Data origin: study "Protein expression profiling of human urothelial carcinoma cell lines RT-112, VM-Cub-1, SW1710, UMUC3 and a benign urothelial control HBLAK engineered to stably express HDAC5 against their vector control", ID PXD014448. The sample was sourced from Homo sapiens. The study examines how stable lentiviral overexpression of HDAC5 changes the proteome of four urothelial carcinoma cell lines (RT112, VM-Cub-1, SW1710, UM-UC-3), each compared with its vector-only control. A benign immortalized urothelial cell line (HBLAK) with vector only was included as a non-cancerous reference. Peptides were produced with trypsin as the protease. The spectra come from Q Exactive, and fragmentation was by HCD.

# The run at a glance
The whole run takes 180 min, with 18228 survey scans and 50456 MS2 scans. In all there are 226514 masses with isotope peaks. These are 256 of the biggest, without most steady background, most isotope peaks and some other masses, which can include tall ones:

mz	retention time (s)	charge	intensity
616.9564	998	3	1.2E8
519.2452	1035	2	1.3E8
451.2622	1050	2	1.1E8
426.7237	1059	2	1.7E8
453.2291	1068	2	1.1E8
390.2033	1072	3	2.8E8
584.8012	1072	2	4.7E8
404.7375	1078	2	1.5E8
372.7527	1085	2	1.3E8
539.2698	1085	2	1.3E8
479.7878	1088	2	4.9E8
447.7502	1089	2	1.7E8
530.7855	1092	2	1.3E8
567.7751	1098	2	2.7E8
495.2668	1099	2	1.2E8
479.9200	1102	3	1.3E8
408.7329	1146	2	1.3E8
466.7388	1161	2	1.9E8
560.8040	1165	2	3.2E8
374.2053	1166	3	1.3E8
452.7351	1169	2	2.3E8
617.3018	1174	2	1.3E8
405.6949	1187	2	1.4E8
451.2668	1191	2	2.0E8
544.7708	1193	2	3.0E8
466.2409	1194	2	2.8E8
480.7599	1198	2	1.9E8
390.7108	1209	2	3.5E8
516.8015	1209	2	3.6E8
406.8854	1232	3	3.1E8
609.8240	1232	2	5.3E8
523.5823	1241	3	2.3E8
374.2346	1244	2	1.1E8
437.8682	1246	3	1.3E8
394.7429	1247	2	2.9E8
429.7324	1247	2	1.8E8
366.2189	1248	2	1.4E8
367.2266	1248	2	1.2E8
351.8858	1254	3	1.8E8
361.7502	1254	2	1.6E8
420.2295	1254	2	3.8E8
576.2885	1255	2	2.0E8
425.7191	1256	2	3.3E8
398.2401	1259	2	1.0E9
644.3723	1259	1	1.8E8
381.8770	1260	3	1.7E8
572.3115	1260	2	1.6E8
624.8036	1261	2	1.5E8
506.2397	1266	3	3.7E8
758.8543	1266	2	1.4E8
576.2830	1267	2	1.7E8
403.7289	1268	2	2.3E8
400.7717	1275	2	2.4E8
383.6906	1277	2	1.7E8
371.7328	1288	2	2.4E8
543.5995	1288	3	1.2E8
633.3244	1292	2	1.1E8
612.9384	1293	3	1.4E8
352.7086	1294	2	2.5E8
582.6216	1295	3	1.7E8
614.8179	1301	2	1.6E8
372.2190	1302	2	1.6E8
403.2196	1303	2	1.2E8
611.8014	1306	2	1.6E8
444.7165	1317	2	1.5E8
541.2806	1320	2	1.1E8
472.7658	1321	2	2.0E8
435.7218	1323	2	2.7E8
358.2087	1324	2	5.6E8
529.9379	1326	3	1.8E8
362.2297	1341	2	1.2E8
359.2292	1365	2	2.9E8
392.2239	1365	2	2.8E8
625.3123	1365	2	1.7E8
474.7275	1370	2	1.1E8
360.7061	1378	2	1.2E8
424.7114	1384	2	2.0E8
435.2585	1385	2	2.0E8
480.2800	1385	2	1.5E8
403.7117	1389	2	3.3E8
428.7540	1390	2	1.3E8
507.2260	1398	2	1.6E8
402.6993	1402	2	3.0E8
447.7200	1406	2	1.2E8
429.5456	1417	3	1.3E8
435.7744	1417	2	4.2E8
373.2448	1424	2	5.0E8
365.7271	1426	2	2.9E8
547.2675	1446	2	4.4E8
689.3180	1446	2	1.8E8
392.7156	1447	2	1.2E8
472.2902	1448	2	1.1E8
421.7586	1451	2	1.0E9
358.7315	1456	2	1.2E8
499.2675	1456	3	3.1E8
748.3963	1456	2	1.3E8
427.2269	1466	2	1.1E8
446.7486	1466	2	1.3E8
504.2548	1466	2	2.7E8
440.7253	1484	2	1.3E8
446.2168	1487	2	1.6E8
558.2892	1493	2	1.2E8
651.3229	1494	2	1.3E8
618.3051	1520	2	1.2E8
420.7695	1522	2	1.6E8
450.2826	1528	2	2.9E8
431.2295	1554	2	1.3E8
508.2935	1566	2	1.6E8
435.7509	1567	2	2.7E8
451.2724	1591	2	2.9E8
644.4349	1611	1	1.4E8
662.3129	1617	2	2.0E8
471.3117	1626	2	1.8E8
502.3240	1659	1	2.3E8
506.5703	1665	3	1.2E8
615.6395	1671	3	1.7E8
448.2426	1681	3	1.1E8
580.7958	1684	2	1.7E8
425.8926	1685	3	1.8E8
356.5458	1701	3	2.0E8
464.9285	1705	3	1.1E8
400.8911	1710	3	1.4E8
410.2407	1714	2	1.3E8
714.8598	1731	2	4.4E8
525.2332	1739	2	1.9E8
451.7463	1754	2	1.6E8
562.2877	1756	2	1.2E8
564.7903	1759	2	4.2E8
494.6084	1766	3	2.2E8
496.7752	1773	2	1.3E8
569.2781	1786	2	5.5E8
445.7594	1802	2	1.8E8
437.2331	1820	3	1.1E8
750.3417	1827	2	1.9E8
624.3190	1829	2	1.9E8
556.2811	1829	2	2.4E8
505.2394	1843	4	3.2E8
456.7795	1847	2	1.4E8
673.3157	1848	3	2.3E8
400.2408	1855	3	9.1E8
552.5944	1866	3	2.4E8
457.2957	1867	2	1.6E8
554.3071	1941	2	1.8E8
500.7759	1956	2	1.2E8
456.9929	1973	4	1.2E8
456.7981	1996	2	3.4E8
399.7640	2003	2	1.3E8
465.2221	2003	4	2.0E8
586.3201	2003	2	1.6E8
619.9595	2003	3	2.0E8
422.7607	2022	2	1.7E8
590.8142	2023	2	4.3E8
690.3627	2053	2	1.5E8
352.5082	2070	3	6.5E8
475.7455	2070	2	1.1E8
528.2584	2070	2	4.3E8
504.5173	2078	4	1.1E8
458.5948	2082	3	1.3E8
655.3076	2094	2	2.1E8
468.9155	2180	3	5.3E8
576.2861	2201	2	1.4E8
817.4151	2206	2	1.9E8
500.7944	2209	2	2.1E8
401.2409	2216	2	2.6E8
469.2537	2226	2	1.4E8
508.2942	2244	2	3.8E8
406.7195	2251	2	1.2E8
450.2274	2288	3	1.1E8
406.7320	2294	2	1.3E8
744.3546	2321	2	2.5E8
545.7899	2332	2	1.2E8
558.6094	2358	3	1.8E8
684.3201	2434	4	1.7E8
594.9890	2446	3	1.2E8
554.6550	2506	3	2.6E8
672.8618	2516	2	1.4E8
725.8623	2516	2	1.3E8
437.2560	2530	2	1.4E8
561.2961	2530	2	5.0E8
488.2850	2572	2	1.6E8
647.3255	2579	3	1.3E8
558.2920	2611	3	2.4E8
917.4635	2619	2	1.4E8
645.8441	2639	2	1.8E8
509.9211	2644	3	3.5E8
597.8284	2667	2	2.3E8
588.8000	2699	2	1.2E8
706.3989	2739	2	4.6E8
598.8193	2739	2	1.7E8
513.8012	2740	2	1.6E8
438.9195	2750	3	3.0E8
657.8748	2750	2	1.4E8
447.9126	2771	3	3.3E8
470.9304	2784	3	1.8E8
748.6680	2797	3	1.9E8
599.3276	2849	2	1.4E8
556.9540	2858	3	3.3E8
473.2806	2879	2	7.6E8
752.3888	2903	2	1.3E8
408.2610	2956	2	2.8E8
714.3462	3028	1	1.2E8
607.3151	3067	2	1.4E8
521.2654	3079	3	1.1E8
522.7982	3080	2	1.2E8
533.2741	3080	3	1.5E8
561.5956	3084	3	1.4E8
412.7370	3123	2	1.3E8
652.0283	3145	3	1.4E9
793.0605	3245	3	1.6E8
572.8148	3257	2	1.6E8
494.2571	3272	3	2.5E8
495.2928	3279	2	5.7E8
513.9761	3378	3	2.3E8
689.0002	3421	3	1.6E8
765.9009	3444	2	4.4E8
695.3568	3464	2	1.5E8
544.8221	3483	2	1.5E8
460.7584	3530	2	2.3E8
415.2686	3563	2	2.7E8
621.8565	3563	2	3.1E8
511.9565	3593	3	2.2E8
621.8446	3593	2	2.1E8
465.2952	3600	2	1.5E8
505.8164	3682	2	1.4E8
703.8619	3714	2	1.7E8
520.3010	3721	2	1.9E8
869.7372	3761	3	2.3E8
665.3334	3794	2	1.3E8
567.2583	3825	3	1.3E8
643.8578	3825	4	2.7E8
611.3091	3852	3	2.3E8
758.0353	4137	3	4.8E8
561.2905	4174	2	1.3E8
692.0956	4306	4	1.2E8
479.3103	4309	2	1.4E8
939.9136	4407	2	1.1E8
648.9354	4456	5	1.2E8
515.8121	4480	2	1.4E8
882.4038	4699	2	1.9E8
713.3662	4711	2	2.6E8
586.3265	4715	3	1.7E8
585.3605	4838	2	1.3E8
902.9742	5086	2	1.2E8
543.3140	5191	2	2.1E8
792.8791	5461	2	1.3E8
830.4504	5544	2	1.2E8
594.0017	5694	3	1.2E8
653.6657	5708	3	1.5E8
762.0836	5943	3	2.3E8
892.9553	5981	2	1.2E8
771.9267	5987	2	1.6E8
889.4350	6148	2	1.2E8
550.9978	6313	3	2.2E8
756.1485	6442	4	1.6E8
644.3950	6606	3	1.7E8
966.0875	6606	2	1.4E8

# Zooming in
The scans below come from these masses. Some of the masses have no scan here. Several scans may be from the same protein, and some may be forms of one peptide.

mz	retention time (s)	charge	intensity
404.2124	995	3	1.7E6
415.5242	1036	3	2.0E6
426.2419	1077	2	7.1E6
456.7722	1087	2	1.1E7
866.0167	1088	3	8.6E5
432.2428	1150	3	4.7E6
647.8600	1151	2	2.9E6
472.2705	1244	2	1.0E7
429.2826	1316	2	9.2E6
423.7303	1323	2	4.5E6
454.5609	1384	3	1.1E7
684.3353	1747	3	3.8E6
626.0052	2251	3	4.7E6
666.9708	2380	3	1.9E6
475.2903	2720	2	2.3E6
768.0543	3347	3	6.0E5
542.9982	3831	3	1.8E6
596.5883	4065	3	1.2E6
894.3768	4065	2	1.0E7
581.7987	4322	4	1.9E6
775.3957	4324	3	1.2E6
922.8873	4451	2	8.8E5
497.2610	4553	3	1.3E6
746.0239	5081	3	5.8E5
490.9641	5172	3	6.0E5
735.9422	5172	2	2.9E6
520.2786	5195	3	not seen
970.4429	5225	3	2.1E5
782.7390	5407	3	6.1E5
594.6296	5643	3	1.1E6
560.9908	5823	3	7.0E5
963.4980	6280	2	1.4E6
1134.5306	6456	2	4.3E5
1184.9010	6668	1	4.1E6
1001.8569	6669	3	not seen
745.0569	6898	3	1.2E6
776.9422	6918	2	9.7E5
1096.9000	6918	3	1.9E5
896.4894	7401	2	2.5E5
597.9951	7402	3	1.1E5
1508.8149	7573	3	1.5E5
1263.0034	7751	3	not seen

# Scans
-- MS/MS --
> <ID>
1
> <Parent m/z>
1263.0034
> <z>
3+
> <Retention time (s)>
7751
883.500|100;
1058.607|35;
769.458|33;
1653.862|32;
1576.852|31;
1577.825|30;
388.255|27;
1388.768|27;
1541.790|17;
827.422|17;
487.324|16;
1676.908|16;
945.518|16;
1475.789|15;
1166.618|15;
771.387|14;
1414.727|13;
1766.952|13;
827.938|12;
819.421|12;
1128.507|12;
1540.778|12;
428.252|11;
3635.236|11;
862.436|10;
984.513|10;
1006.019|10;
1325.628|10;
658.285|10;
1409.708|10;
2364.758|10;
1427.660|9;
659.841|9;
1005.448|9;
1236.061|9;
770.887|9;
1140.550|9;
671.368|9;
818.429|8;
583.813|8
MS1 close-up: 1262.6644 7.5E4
Identified fragments: y_3 (388.255); y_4 (487.324); y_8 (945.518); y_9 (1058.607); y_13 (1388.768); y_14 (1475.789); y_15 (1576.852); b_7 (769.458); b_8 (883.500); b_11 (1166.618); b_11(2+) (583.813); b_14 (1540.778); b_14(2+) (770.887); b_15 (1653.862); b_16 (1766.952); b_18(2+) (1006.019); b_15-H2O(2+) (818.429); internal PGETC[Carbamidomethyl]L (658.285); b_14(2+) isotope (771.387); b_14 isotope (1541.790)
Possible identities: {"RLVEGTINPGETC[Carbamidomethyl]LIIEDVVTSGSSVLETVEVLQK via the M+2 peak": "good"}

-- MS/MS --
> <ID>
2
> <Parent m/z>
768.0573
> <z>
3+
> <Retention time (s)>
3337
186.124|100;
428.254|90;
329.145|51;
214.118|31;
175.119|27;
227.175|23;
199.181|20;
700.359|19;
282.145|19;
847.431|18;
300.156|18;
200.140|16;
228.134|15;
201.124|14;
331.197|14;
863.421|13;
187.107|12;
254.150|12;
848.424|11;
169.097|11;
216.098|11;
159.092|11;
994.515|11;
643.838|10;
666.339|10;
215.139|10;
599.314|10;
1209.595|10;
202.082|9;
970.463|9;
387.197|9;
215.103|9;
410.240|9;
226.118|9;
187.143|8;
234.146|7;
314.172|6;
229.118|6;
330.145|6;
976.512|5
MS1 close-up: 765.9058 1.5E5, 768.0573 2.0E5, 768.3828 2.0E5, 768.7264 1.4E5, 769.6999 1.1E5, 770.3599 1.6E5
Identified fragments: y_2 (234.146); y_3 (331.197); y_4 (428.254); y_6 (599.314); y_6(2+) (300.156); y_7 (700.359); y_8 (863.421); y_9 (976.512); b_2 (214.118); b_3 (329.145); y_3-NH3 (314.172); y_4-H2O (410.240); a_2 (186.124); internal VD-CO (187.107); internal SN (202.082); internal VD (215.103); internal NT (216.098); internal PPS (282.145)
Possible identities: {"[Carbamidomethyl]-GVDVVVGGHSNTFLYTGNPPSK": "tentative"}

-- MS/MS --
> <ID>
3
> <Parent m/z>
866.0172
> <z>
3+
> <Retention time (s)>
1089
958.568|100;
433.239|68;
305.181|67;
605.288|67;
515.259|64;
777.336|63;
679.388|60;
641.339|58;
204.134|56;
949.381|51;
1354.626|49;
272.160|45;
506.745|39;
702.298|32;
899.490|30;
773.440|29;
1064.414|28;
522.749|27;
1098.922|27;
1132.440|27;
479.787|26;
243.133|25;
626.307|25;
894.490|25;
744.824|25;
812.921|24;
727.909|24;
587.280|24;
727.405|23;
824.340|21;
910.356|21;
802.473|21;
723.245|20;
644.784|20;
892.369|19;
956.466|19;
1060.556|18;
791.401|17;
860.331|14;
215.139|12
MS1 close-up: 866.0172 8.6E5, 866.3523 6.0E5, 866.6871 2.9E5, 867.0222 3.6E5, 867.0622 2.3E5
Identified fragments: y_2 (204.134); y_3 (305.181); y_5 (433.239); y_7 (605.288); y_9 (777.336); y_10 (892.369); y_11 (949.381); y_12 (1064.414); b_3 (272.160); b_9(2+) (522.749); b_11(2+) (644.784); b_12(2+) (702.298); b_14(2+) (824.340); b_16(2+) (910.356); b_6-H2O (626.307); internal LE-CO (215.139); internal LE (243.133)
Possible identities: {"SALEDKERDEDDEDGDGDGDGATGK": "firm"}

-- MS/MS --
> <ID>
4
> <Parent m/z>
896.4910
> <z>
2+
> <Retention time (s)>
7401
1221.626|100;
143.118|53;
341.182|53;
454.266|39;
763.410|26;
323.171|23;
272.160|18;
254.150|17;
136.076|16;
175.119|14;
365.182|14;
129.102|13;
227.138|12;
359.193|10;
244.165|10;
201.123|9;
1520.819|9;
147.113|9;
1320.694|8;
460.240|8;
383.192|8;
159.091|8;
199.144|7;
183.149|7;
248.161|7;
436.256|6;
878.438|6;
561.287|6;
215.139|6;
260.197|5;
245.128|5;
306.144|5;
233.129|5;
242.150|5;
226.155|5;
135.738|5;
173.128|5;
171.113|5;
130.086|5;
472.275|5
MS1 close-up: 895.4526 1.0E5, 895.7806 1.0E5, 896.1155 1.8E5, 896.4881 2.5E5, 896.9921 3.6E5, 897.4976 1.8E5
Identified fragments: y_1 (175.119); y_6 (763.410); y_7 (878.438); y_10 (1221.626); y_11 (1320.694); y_13 (1520.819); b_1 (171.113); b_2 (272.160); b_3 (359.193); b_4 (472.275); b_2-H2O (254.150); b_3-H2O (341.182); b_4-H2O (454.266); a_1 (143.118); a_2 (244.165); internal SL-CO (173.128); internal SL (201.123); internal QL (242.150); internal PF (245.128)
Possible identities: {"[Carbamidomethyl]-LTSLVPFVDAFQLER": "good"}

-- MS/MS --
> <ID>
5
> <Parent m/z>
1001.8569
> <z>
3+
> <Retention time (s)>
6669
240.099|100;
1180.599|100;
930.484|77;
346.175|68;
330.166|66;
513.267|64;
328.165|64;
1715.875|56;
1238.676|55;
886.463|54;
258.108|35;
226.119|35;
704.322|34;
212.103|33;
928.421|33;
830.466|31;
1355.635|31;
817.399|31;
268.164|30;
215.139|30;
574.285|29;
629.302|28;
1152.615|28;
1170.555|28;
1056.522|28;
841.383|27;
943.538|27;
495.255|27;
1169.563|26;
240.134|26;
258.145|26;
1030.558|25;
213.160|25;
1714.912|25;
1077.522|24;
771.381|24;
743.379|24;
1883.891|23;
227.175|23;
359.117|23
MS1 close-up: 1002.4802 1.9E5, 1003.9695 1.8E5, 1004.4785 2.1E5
Identified fragments: y_7 (830.466); y_8 (943.538); y_11 (1238.676); y_16 (1715.875); y_22(2+) (1180.599); y_18-H2O (1883.891); b_3-H2O (268.164); b_6-H2O (513.267); internal GSL-H2O (240.134); internal GSL (258.145); internal PTF-H2O (328.165); internal PTF (346.175)
Possible identities: {"ALTTGSLPTFIDAGSN[Deamidated]FASHAIVEDNLIK": "tentative", "ALTTGSLPTFIDAGSNFASHAIVEDNLIK via the M+1 peak": "speculative"}
A deamidated peptide is hard to tell from a heavier isotope of the unmodified one.

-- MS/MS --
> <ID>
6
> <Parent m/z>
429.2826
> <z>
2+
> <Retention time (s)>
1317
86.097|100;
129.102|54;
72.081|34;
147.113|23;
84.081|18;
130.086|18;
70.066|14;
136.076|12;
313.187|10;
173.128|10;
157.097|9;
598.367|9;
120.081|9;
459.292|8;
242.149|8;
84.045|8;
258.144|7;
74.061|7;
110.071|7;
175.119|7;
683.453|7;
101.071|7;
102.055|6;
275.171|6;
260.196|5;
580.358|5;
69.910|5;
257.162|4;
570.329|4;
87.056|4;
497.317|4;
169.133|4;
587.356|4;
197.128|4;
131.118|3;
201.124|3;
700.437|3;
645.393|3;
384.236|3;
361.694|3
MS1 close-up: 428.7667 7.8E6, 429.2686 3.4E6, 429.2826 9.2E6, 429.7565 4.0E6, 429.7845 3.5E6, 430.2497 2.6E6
Identified fragments: y_1 (147.113); y_2 (260.196); b_5 (598.367); y_1-H2O (129.102); y_1-NH3 (130.086); b_5-H2O (580.358); imm E-H2O (84.045); imm K-NH3 (84.081); imm L/I (86.097); imm E (102.055)
Possible identities: {"KLAERLK": "speculative", "KIAERIK": "speculative"}
The I/L forms fit the peaks equally well.

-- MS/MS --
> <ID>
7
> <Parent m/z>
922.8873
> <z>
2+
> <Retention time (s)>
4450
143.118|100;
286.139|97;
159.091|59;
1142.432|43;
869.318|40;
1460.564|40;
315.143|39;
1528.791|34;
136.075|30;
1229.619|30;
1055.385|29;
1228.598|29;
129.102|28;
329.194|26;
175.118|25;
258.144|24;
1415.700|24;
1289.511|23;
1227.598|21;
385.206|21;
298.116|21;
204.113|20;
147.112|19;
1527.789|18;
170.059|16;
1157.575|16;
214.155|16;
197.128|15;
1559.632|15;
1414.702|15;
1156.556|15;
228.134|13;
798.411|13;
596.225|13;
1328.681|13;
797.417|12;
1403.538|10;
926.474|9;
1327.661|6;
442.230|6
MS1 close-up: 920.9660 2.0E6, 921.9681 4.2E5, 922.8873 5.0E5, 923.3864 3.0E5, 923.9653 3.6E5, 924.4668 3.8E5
Identified fragments: y_1 (175.118); y_4 (596.225); y_7 (869.318); y_8 (1055.385); y_9 (1142.432); y_10 (1289.511); y_11 (1403.538); y_12 (1460.564); y_13 (1559.632); b_2 (286.139); b_3 (385.206); b_4 (442.230); a_1 (143.118); a_2 (258.144); imm W (159.091)
Possible identities: {"[Carbamidomethyl]-LDVGNFSWGSEC[Carbamidomethyl]C[Carbamidomethyl]TR": "fair"}

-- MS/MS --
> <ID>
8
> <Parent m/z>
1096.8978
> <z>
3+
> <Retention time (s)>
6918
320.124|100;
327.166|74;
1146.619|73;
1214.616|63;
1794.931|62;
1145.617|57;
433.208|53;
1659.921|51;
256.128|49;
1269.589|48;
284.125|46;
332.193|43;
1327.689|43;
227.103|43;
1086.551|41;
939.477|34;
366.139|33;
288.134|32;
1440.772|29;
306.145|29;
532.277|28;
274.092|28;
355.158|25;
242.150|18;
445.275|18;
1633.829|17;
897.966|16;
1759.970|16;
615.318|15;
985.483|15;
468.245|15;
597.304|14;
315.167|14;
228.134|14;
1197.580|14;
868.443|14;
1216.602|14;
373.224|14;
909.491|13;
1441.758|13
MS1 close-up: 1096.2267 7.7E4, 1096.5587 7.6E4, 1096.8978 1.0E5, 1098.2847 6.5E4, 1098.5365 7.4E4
Identified fragments: y_7 (868.443); y_8 (939.477); y_9 (1086.551); y_10 (1214.616); y_11 (1327.689); y_12 (1440.772); y_16 (1794.931); y_16(2+) (897.966); b_3 (306.145); y_10-NH3 (1197.580); b_3-H2O (288.134); b_6-NH3 (615.318); internal GAL (242.150); internal PEG (284.125); internal PEGAL (468.245)
Possible identities: {"FGTLVNLQVAYNGDPEGALIQFATYEEAKK via the M+2 peak": "fair", "FGTLVNLQVAYN[Deamidated]GDPEGALIQFATYEEAKK via the M+1 peak": "speculative"}
A deamidated peptide is hard to tell from a heavier isotope of the unmodified one.

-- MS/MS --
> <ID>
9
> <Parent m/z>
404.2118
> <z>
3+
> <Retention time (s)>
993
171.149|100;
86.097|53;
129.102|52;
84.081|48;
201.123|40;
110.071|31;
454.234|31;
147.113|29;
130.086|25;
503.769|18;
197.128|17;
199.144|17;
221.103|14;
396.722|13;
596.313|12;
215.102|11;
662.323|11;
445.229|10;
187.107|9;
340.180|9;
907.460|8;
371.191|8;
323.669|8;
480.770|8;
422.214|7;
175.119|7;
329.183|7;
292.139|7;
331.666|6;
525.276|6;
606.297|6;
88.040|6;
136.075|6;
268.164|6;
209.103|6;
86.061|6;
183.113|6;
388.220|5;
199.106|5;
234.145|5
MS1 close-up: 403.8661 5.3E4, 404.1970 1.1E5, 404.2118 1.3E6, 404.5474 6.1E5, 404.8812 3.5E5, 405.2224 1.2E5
Identified fragments: y_1 (147.113); y_8 (907.460); y_8(2+) (454.234); b_7(2+) (388.220); y_1-H2O (129.102); y_1-NH3 (130.086); y_8-H2O(2+) (445.229); imm K-NH3 (84.081); imm L/I (86.097)
Possible identities: {"RFSISLAC[Carbamidomethyl]EK": "tentative"}

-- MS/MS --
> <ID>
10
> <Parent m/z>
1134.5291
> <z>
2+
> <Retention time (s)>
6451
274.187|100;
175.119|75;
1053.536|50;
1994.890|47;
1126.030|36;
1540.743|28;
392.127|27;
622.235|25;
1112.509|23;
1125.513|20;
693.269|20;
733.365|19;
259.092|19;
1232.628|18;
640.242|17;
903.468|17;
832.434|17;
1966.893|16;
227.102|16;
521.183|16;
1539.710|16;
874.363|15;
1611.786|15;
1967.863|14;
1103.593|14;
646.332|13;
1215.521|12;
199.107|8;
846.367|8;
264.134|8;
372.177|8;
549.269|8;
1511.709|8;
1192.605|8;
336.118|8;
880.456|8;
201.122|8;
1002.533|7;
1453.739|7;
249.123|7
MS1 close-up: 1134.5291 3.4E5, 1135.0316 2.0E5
Identified fragments: -
Possible identities: unidentified

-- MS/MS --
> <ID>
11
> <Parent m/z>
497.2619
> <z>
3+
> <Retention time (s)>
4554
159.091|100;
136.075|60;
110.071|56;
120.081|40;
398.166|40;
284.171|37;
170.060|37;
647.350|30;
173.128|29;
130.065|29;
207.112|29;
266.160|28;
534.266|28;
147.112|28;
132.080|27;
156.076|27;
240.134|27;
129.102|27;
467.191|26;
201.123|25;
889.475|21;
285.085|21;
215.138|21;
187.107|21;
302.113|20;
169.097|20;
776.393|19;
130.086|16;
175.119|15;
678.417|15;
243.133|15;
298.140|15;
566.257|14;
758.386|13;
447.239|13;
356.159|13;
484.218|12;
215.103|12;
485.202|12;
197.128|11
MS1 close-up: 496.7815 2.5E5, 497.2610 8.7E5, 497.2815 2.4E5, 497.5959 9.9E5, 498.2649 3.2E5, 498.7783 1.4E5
Identified fragments: y_1 (147.112); y_2 (284.171); y_3 (447.239); y_4 (534.266); y_5 (647.350); y_6 (776.393); y_7 (889.475); b_2 (302.113); y_1-H2O (129.102); y_1-NH3 (130.086); y_2-H2O (266.160); y_6-H2O (758.386); b_4-H2O (484.218); internal VT-CO (173.128); internal DV-CO (187.107); internal VT (201.123); internal DV (215.103); internal LE-CO (215.138); internal LE (243.133); imm H (110.071); imm Y (136.075); imm W (159.091)
Possible identities: {"WDVTVLELSYHK": "firm"}

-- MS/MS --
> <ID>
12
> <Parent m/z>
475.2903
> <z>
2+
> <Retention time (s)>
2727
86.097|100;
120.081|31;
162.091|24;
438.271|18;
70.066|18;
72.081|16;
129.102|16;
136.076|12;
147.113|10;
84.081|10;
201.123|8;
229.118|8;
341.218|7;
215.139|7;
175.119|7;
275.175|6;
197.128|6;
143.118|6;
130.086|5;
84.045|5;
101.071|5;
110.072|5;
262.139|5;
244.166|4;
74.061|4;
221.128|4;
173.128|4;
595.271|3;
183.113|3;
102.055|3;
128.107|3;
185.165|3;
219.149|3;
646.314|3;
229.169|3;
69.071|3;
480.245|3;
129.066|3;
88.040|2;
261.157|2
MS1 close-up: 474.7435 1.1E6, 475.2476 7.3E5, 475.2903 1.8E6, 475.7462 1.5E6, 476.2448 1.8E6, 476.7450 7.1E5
Identified fragments: y_1 (147.113); y_2 (244.166); y_3 (341.218); y_4 (438.271); b_2 (229.118); y_1-H2O (129.102); y_1-NH3 (130.086); a_2 (201.123); imm P (70.066); imm K-NH3 (84.081); imm L/I (86.097); imm D (88.040)
Possible identities: {"IDIGLPPPK": "firm"}

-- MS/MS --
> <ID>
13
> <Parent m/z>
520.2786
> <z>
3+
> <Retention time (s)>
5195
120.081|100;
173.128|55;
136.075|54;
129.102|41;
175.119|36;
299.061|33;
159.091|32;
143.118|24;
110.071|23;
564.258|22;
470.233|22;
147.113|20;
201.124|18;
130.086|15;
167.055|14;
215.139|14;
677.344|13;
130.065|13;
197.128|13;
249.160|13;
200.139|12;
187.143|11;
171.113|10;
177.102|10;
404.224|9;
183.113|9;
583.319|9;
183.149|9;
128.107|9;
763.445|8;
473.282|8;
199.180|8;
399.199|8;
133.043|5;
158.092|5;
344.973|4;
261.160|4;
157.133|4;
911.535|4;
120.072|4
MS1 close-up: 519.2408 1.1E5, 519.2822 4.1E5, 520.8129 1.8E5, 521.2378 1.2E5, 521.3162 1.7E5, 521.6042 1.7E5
Identified fragments: y_1 (175.119); y_4 (404.224); y_5 (564.258); y_6 (677.344); b_3 (399.199); b_4 (470.233); b_5 (583.319); y_1-NH3 (158.092); a_1 (129.102); imm C(cam) (133.043); imm W (159.091)
Possible identities: {"[Carbamidomethyl]-VNQAIWLLC[Carbamidomethyl]TGAR": "fair"}

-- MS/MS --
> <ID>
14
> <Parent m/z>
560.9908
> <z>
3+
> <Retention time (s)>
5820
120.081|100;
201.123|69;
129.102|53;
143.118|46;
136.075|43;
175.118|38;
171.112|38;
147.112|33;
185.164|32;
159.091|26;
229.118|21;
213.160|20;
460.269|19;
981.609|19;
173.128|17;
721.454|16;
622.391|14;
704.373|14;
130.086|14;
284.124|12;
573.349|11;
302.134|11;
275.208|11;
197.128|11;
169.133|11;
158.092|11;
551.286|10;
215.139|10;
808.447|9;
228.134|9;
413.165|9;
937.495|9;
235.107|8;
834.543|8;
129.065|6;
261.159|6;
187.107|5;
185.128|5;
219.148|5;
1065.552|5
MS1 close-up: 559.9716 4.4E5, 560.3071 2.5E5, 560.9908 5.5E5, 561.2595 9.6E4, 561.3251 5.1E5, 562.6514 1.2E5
Identified fragments: y_1 (147.112); y_2 (275.208); y_5 (622.391); y_6 (721.454); y_7 (834.543); y_8 (981.609); b_2 (171.112); y_1-H2O (129.102); y_1-NH3 (130.086); a_2 (143.118); internal DSV-H2O (284.124); internal DSV (302.134); imm F (120.081)
Possible identities: {"VAVEDSVFLVFSLKK": "firm"}

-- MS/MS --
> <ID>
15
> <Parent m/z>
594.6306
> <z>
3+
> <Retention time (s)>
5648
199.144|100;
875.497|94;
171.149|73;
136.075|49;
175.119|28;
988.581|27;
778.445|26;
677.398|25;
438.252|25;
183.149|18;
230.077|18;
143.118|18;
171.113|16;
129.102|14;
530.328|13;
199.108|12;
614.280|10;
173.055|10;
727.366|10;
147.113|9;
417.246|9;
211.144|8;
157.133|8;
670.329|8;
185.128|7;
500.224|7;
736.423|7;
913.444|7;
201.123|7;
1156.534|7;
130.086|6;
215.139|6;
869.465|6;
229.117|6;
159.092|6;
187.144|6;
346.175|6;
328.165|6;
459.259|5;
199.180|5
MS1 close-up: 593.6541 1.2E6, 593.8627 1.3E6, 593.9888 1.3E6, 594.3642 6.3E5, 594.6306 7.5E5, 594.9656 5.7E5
Identified fragments: y_1 (175.119); y_5 (614.280); y_6 (727.366); y_7 (913.444); y_9 (1156.534); b_2 (173.055); b_3 (230.077); imm W (159.092)
Possible identities: {"DGGVAIIDQWIC[Carbamidomethyl]AHAR": "good"}

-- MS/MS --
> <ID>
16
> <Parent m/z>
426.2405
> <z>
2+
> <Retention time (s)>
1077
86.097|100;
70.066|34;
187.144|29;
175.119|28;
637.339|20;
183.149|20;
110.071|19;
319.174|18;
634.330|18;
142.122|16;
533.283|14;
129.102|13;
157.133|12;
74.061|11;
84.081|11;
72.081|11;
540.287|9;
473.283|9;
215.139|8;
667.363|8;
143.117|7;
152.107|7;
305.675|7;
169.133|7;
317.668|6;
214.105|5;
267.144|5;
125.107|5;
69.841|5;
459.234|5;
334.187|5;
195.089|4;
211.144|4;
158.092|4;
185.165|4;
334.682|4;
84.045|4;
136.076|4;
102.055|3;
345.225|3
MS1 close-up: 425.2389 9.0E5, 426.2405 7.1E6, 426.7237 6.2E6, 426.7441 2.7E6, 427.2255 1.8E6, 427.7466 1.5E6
Identified fragments: y_1 (175.119); y_4 (540.287); y_5 (637.339); y_5(2+) (319.174); b_2 (215.139); y_1-NH3 (158.092); a_2 (187.144); internal PI-CO (183.149); internal PI (211.144); imm P (70.066); imm T (74.061); imm L/I (86.097); imm H (110.071)
Possible identities: {"LTPIHDR": "fair"}

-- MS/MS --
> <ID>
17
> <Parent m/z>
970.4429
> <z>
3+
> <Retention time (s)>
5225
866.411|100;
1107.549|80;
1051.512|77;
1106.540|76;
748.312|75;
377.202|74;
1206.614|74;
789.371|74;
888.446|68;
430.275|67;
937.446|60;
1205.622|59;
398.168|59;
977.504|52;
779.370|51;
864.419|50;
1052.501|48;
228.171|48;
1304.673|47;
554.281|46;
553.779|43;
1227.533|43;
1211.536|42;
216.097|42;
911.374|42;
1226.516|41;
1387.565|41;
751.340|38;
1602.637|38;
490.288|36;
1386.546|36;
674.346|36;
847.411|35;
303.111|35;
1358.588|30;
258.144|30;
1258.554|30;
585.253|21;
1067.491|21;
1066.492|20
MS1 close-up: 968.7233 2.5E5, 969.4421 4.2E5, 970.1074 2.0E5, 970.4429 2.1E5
Identified fragments: y_4 (430.275); y_6 (674.346); y_7 (789.371); y_8 (888.446); y_9 (1051.512); y_10 (1211.536); y_11 (1358.588); b_3 (398.168); b_10 (1258.554); internal PKDDE (585.253); internal PKDDEY (748.312)
Possible identities: {"AYYLPKDDEYYQFC[Carbamidomethyl]YVDEDGVVR via the M+2 peak": "good"}

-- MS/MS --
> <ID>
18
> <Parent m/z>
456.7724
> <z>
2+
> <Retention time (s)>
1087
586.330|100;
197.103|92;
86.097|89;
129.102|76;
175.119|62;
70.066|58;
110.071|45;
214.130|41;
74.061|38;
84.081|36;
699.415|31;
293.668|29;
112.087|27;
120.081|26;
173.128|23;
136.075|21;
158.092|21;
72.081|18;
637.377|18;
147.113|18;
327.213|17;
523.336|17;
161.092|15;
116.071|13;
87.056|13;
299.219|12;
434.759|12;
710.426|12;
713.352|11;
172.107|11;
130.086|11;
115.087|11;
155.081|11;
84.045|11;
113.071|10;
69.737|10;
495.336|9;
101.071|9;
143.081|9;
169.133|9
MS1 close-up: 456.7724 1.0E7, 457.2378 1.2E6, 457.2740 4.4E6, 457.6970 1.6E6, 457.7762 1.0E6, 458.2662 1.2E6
Identified fragments: y_1 (175.119); y_5 (586.330); y_5(2+) (293.668); y_6 (699.415); b_2 (214.130); b_3 (327.213); b_5 (523.336); b_6 (637.377); y_1-NH3 (158.092); b_2-NH3 (197.103); a_3 (299.219); a_5 (495.336); imm P (70.066); imm V (72.081); imm T (74.061); imm L/I (86.097); imm N (87.056); imm R-NH3 (112.087)
Possible identities: {"GRIPVNTR": "firm"}

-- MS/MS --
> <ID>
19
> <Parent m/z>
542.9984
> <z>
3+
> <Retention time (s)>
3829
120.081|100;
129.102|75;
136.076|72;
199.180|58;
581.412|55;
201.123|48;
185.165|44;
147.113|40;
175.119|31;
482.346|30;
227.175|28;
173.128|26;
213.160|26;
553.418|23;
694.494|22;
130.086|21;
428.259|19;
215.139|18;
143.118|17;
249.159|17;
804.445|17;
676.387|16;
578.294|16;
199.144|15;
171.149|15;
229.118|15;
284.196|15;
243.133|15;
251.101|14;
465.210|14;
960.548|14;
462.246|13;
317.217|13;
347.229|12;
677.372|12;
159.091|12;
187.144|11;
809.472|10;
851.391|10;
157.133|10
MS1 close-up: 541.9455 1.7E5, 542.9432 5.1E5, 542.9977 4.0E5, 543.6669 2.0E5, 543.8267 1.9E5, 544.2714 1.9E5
Identified fragments: y_1 (147.113); y_3 (347.229); y_6 (676.387); y_8 (804.445); b_4 (482.346); b_5 (581.412); b_6 (694.494); y_1-H2O (129.102); y_1-NH3 (130.086); a_5 (553.418)
Possible identities: {"RLIVVLEGASLETVK": "firm"}

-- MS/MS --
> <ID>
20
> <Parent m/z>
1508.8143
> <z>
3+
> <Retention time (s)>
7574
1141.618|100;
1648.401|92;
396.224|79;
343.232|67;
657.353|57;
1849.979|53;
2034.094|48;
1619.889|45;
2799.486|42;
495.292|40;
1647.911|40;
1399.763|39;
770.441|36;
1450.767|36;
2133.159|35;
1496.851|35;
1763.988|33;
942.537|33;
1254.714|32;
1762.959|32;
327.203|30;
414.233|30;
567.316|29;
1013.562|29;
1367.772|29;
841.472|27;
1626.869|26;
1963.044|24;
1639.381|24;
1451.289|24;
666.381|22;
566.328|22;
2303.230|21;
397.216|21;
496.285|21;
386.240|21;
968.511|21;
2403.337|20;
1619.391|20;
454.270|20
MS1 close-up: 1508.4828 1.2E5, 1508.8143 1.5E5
Identified fragments: b_17(2+) (968.511); b_21 (2403.337); b_28(2+) (1619.889); b_31(2+) (1762.959); y_17-H2O (1849.979)
Possible identities: {"VTLLHHVLEEAEKSHPDLLQLPRDLEQPSQAAGIN[Deamidated]LEIIR via the M+1 peak": "speculative", "VTLLHHVLEEAEKSHPDLLQLPRDLEQPSQAAGINLEIIR via the M+2 peak": "speculative"}
A deamidated peptide is hard to tell from a heavier isotope of the unmodified one.

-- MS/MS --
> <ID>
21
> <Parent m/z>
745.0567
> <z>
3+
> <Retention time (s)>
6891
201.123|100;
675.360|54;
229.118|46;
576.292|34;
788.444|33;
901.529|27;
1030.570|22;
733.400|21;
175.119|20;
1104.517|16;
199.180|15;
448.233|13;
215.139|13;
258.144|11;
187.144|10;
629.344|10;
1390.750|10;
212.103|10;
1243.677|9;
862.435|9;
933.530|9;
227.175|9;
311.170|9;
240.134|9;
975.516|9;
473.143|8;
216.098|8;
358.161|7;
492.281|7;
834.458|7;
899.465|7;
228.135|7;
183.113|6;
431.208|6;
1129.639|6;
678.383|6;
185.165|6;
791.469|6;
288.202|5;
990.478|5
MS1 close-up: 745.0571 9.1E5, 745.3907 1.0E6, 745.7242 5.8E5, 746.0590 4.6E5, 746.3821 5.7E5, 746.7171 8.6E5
Identified fragments: y_1 (175.119); y_2 (288.202); y_3 (448.233); y_4 (576.292); y_5 (675.360); y_6 (788.444); y_7 (901.529); y_8 (1030.570); y_9 (1129.639); y_10 (1243.677); y_11 (1390.750); b_2 (229.118); b_8 (990.478); b_9 (1104.517); y_3-NH3 (431.208); a_2 (201.123); internal IL-CO (199.180); internal IL (227.175); internal VQ (228.135); internal EK-H2O (240.134); internal EK (258.144); internal LDE (358.161)
Possible identities: {"DILDEEKFNVELIVQC[Carbamidomethyl]IR": "firm"}

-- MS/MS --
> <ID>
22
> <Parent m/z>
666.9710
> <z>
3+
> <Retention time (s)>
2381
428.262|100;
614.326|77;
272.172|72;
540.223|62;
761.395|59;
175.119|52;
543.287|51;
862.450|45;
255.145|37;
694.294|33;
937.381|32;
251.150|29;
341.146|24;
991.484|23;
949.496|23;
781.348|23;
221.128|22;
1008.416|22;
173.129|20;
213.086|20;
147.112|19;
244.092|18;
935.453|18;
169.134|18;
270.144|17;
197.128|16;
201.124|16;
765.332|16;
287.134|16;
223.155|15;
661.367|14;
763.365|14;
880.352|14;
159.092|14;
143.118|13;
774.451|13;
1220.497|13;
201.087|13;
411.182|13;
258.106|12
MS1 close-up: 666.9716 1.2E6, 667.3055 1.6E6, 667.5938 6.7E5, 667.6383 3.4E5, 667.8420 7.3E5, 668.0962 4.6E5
Identified fragments: y_1 (175.119); y_2 (272.172); y_4 (428.262); y_5 (543.287); y_6 (614.326); y_7 (761.395); y_8 (862.450); y_9 (991.484); b_2 (251.150); b_3 (411.182); b_4 (540.223); b_6 (694.294); b_7 (765.332); b_8 (880.352); b_9 (937.381); b_10 (1008.416); y_2-NH3 (255.145); b_12-H2O (1220.497); a_2 (223.155); internal VP-CO (169.134); internal VP (197.128); internal AE (201.087); internal GAD (244.092); internal GAE (258.106); internal PGAD (341.146)
Possible identities: {"HLC[Carbamidomethyl]EPGADGAETFADGVPR": "firm"}

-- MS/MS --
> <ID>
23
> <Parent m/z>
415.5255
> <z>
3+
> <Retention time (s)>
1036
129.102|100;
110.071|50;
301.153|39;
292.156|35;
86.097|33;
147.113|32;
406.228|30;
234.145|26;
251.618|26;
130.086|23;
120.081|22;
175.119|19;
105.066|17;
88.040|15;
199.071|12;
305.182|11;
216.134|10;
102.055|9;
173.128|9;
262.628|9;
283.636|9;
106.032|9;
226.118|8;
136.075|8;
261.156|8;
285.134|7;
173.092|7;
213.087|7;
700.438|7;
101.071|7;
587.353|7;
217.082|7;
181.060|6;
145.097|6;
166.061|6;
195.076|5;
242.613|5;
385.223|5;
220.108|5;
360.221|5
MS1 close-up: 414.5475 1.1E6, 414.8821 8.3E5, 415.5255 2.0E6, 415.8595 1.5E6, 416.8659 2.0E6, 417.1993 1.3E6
Identified fragments: -
Possible identities: no reliable match

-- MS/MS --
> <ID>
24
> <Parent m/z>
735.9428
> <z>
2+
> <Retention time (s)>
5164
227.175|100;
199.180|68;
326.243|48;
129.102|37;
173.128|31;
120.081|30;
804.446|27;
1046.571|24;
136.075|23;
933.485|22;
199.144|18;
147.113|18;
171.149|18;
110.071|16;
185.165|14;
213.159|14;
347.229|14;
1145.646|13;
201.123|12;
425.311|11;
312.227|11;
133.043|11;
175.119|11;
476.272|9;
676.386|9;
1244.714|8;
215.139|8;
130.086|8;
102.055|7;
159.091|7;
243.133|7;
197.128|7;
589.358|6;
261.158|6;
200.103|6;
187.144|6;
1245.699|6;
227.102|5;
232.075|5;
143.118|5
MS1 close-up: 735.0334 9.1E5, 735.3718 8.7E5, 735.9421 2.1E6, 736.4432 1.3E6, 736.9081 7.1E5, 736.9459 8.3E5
Against scan 19, the neutral mass is about 156.10 Da lighter. The peaks in common include scan 19's y_1, y_3, y_6 and y_8. Shifted by that mass: that scan's b_4 to 326.243 (b_3 here), b_5 to 425.311 (b_4 here).
Identified fragments: y_1 (147.113); y_3 (347.229); y_4 (476.272); y_5 (589.358); y_6 (676.386); y_8 (804.446); y_9 (933.485); y_10 (1046.571); y_11 (1145.646); y_12 (1244.714); b_2 (227.175); b_3 (326.243); b_4 (425.311); y_1-H2O (129.102); y_1-NH3 (130.086); a_2 (199.180); internal VV-CO (171.149); internal SL-CO (173.128); internal IV-CO (185.165); internal VV (199.144); internal SL (201.123); internal IV (213.159); internal LE-CO (215.139); internal LE (243.133); internal IVV (312.227); imm E (102.055)
Possible identities: {"LIVVLEGASLETVK": "firm"}

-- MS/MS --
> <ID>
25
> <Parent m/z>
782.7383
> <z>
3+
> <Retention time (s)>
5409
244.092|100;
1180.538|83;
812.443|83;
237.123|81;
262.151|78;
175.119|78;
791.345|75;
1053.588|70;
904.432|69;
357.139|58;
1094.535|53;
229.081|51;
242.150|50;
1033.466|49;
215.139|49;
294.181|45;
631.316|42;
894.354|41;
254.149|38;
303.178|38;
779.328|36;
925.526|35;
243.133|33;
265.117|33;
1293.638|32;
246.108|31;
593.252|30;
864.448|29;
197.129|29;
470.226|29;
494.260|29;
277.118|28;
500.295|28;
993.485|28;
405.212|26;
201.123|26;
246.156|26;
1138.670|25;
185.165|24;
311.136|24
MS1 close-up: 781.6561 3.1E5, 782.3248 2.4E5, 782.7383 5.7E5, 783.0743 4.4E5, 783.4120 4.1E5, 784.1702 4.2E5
Identified fragments: y_1 (175.119); y_2 (303.178); y_5 (631.316); y_6 (791.345); y_7 (904.432); y_8 (1033.466); y_9 (1180.538); y_10 (1293.638); b_4 (500.295); b_8 (812.443); b_9 (925.526); b_10 (1053.588); internal VPG (254.149); internal PVP (294.181)
Possible identities: {"FRPVPGSALQIFELC[Carbamidomethyl]AQEQR": "firm"}

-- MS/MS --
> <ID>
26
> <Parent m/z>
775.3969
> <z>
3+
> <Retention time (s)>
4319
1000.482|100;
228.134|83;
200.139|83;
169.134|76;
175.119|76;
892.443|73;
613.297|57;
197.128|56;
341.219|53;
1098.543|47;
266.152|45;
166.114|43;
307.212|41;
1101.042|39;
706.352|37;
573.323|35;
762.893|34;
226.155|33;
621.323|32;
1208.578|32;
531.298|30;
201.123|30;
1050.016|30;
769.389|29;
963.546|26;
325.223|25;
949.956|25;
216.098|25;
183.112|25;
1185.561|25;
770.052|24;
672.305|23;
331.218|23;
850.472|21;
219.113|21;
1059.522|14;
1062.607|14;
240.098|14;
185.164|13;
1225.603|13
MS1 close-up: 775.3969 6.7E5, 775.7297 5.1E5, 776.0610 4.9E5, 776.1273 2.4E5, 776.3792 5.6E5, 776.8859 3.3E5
Identified fragments: y_1 (175.119); y_2 (331.218); y_2(2+) (166.114); y_4 (531.298); y_4(2+) (266.152); y_10 (1225.603); y_10(2+) (613.297); y_12(2+) (706.352); y_13(2+) (762.893); y_15(2+) (892.443); y_16(2+) (949.956); y_17(2+) (1000.482); y_18(2+) (1050.016); y_19(2+) (1098.543); b_2 (226.155); b_3 (325.223); y_10-NH3 (1208.578); b_3-H2O (307.212); precursor-H2O(3+) (769.389); internal PV-CO (169.134); internal VT-H2O (183.112); internal PV (197.128); internal VT (201.123); internal PVTDC[Carbamidomethyl]V (672.305)
Possible identities: {"KPVTDC[Carbamidomethyl]VISVPSFFTDAERR": "firm"}

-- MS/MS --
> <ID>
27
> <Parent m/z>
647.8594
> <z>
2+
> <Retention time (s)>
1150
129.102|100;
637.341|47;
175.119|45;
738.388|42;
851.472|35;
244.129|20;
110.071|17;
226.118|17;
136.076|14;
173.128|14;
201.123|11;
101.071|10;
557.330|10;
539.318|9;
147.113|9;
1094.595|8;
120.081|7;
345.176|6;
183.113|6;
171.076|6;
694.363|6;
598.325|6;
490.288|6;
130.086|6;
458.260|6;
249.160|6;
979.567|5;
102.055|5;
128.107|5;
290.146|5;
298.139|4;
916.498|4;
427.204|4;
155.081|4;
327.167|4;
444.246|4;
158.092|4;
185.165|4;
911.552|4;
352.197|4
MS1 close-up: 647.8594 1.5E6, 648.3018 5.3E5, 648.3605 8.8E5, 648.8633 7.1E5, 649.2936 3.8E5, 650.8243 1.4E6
Identified fragments: y_1 (175.119); y_2 (290.146); y_3 (427.204); y_5 (637.341); y_6 (738.388); y_7 (851.472); y_8 (979.567); y_8(2+) (490.288); y_9 (1094.595); y_10(2+) (598.325); b_2 (201.123); b_4 (444.246); b_5 (557.330); y_1-NH3 (158.092); b_2-H2O (183.113); b_3-H2O (298.139); b_5-H2O (539.318); a_2 (173.128); internal DK (244.129); internal TDK-H2O (327.167); internal TDK (345.176); internal TDKL (458.260); imm H (110.071)
Possible identities: {"VTDKLTPIHDR": "firm"}

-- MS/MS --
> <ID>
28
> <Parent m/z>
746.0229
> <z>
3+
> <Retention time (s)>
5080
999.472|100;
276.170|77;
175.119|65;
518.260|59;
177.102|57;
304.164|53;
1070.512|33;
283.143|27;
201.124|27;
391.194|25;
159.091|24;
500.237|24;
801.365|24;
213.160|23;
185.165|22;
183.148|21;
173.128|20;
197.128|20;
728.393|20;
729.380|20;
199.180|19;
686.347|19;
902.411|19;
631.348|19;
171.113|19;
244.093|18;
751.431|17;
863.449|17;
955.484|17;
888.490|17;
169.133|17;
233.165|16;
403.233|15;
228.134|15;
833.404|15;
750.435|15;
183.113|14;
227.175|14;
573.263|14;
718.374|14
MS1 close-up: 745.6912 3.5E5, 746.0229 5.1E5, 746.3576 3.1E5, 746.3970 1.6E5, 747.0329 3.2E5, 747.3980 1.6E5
Identified fragments: -
Possible identities: unidentified

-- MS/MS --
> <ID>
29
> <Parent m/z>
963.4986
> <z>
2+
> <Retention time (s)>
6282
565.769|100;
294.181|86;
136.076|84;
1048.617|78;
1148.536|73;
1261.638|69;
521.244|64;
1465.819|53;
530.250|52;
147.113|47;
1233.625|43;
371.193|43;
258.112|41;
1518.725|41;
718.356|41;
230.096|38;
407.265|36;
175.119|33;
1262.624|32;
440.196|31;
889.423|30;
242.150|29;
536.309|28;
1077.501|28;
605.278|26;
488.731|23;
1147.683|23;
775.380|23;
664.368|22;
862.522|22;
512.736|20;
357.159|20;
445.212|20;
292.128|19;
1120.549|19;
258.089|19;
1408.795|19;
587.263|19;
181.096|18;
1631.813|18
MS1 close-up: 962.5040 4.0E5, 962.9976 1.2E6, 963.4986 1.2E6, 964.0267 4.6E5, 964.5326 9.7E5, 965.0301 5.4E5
Identified fragments: y_1 (147.113); y_2 (294.181); y_3 (407.265); y_4 (536.309); b_3 (371.193); b_13 (1518.725); b_14 (1631.813)
Possible identities: {"QELDDILKFGTEELFK via the M+1 peak": "good"}

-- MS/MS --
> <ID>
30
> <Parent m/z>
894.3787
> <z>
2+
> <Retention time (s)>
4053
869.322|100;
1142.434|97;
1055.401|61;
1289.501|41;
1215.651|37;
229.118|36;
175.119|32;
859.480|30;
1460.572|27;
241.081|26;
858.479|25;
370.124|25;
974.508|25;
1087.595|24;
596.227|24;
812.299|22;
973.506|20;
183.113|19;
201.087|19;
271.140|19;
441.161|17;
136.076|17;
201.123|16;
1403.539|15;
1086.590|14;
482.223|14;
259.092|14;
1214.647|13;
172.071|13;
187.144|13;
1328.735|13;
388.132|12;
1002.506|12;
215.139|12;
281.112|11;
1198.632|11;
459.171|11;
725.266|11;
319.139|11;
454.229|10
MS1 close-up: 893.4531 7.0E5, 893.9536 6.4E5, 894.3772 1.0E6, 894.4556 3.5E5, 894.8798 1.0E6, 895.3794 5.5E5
Identified fragments: y_1 (175.119); y_4 (596.227); y_5 (725.266); y_6 (812.299); y_7 (869.322); y_8 (1055.401); y_9 (1142.434); y_10 (1289.501); y_11 (1403.539); y_12 (1460.572); b_2 (229.118); b_5-NH3 (482.223); a_2 (201.123); internal GN (172.071); internal VGN (271.140); internal GNF (319.139)
Possible identities: {"LDVGNFSWGSEC[Carbamidomethyl]C[Carbamidomethyl]TR": "firm"}

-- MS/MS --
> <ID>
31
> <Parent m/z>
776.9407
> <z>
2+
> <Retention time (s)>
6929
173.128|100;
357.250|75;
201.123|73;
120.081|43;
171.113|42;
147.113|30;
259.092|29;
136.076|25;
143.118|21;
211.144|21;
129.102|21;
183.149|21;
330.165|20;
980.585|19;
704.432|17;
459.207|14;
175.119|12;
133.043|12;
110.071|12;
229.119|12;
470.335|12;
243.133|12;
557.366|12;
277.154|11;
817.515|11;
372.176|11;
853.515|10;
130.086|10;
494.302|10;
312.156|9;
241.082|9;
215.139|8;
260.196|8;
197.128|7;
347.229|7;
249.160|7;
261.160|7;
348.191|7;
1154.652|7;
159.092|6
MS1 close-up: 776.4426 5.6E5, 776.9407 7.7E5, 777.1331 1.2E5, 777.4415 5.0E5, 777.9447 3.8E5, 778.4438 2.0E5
Compared with scan 14, this peptide measures about 128.08 Da lighter. Shared peaks include scan 14's b_2 and y_1. Moved by the same mass: scan 14's y_5 to 494.302 (y_4 here), y_8 to 853.515 (y_7 here).
Identified fragments: y_1 (147.113); y_2 (260.196); y_3 (347.229); y_4 (494.302); y_7 (853.515); y_10 (1154.652); b_2 (171.113); y_1-H2O (129.102); y_1-NH3 (130.086); a_2 (143.118); internal FSL (348.191); imm F (120.081)
Possible identities: {"VAVEDSVFLVFSLK": "good"}
Another precursor seems to contribute: SLEEIYLFSLPIK, 2+, precursor 776.44. Ions: b_2 (201.123); b_3 (330.165); y_3 (357.250); b_4 (459.207); y_4 (470.335); y_5 (557.366); y_6 (704.432); y_7 (817.515); y_8 (980.585)

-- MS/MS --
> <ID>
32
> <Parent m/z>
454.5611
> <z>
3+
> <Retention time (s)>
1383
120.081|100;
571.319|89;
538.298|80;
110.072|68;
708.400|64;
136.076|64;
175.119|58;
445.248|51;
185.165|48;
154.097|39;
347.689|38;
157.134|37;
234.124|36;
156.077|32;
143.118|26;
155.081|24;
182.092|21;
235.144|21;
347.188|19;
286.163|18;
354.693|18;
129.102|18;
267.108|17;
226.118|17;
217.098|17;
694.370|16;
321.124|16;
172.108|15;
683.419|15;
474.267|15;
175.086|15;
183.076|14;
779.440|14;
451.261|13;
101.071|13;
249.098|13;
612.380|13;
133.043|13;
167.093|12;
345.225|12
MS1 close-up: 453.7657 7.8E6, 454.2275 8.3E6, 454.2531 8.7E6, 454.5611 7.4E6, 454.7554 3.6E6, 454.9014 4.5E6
Identified fragments: y_1 (175.119); y_3 (345.225); y_4 (474.267); y_5 (571.319); y_5(2+) (286.163); y_6(2+) (354.693); a_2 (234.124); imm H (110.072); imm F (120.081); imm Y (136.076)
Possible identities: {"NFYVEHPEVAR via the M+1 peak": "good"}

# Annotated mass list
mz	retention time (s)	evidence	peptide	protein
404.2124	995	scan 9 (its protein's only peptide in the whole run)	RFSISLAC[Carbamidomethyl]EK (uncertain)	POLQ, if the peptide is right (rests on one peptide)
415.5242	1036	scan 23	no label	-
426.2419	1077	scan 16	LTPIHDR (uncertain)	PSMB6, if the peptide is right
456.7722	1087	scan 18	GRIPVNTR	DLD
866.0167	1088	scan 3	SALEDKERDEDDEDGDGDGDGATGK	METAP2
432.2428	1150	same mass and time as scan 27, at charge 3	VTDKLTPIHDR	PSMB6
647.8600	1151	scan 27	VTDKLTPIHDR	PSMB6
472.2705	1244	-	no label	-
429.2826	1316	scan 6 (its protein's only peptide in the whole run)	KLAERLK (only a guess)	LIPJ (or a close relative), if the peptide is right (rests on one peptide)
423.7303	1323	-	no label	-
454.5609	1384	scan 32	NFYVEHPEVAR via the M+1 peak	DDX17
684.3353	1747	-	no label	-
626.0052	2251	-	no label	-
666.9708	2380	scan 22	HLC[Carbamidomethyl]EPGADGAETFADGVPR	CHD4 (or a close relative)
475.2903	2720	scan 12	IDIGLPPPK	MRPL38
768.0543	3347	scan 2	[Carbamidomethyl]-GVDVVVGGHSNTFLYTGNPPSK (only a guess)	NT5E, if the peptide is right
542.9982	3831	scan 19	RLIVVLEGASLETVK	EMG1
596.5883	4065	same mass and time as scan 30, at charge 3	LDVGNFSWGSEC[Carbamidomethyl]C[Carbamidomethyl]TR	RPS8
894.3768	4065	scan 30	LDVGNFSWGSEC[Carbamidomethyl]C[Carbamidomethyl]TR	RPS8
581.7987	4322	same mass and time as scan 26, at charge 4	KPVTDC[Carbamidomethyl]VISVPSFFTDAERR	HSPH1
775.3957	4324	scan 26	KPVTDC[Carbamidomethyl]VISVPSFFTDAERR	HSPH1
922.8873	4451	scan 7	[Carbamidomethyl]-LDVGNFSWGSEC[Carbamidomethyl]C[Carbamidomethyl]TR (uncertain)	RPS8, if the peptide is right
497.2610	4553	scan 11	WDVTVLELSYHK	CDC73
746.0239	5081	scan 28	no label	-
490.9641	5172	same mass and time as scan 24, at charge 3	LIVVLEGASLETVK	EMG1
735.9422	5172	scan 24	LIVVLEGASLETVK	EMG1
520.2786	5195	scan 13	[Carbamidomethyl]-VNQAIWLLC[Carbamidomethyl]TGAR (uncertain)	RPS5, if the peptide is right
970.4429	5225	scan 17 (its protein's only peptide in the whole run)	AYYLPKDDEYYQFC[Carbamidomethyl]YVDEDGVVR via the M+2 peak	CALCOCO2 (rests on one peptide)
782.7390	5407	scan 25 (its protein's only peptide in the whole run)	FRPVPGSALQIFELC[Carbamidomethyl]AQEQR	METTL13 (rests on one peptide)
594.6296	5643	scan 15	DGGVAIIDQWIC[Carbamidomethyl]AHAR	POFUT2
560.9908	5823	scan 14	VAVEDSVFLVFSLKK	HEATR1
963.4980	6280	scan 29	QELDDILKFGTEELFK via the M+1 peak	CHD4 (or a close relative)
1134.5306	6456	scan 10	no label	-
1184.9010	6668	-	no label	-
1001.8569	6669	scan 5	ALTTGSLPTFIDAGSN[Deamidated]FASHAIVEDNLIK (only a guess)	PIGO, if the peptide is right
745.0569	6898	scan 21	DILDEEKFNVELIVQC[Carbamidomethyl]IR	HEATR1
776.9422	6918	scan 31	VAVEDSVFLVFSLK	HEATR1
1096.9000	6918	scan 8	FGTLVNLQVAYNGDPEGALIQFATYEEAKK via the M+2 peak (uncertain)	RBM26
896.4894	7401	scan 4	[Carbamidomethyl]-LTSLVPFVDAFQLER	EIF3A
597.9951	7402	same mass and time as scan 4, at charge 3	[Carbamidomethyl]-LTSLVPFVDAFQLER	EIF3A
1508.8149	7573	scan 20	VTLLHHVLEEAEKSHPDLLQLPRDLEQPSQAAGIN[Deamidated]LEIIR via the M+1 peak (only a guess)	INF2, if the peptide is right
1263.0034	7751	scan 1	RLVEGTINPGETC[Carbamidomethyl]LIIEDVVTSGSSVLETVEVLQK via the M+2 peak	UMPS

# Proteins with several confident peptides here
- Scans 14, 21 and 31: 3 peptides of HEAT repeat-containing protein 1 (HEATR1, Q9H583). These scans cover residues 781-795 and 1276-1293 of its 2144 residues.
- Scans 19 and 24: 2 peptides of Ribosomal RNA small subunit methyltransferase NEP1 (EMG1, Q92979). These scans cover residues 42-56 of its 244 residues.
- Scans 22 and 29: 2 peptides of Chromodomain-helicase-DNA-binding protein 4 (CHD4, Q14839). These scans cover residues 1213-1228 and 1466-1484 of its 1912 residues. Each could also come from a close relative.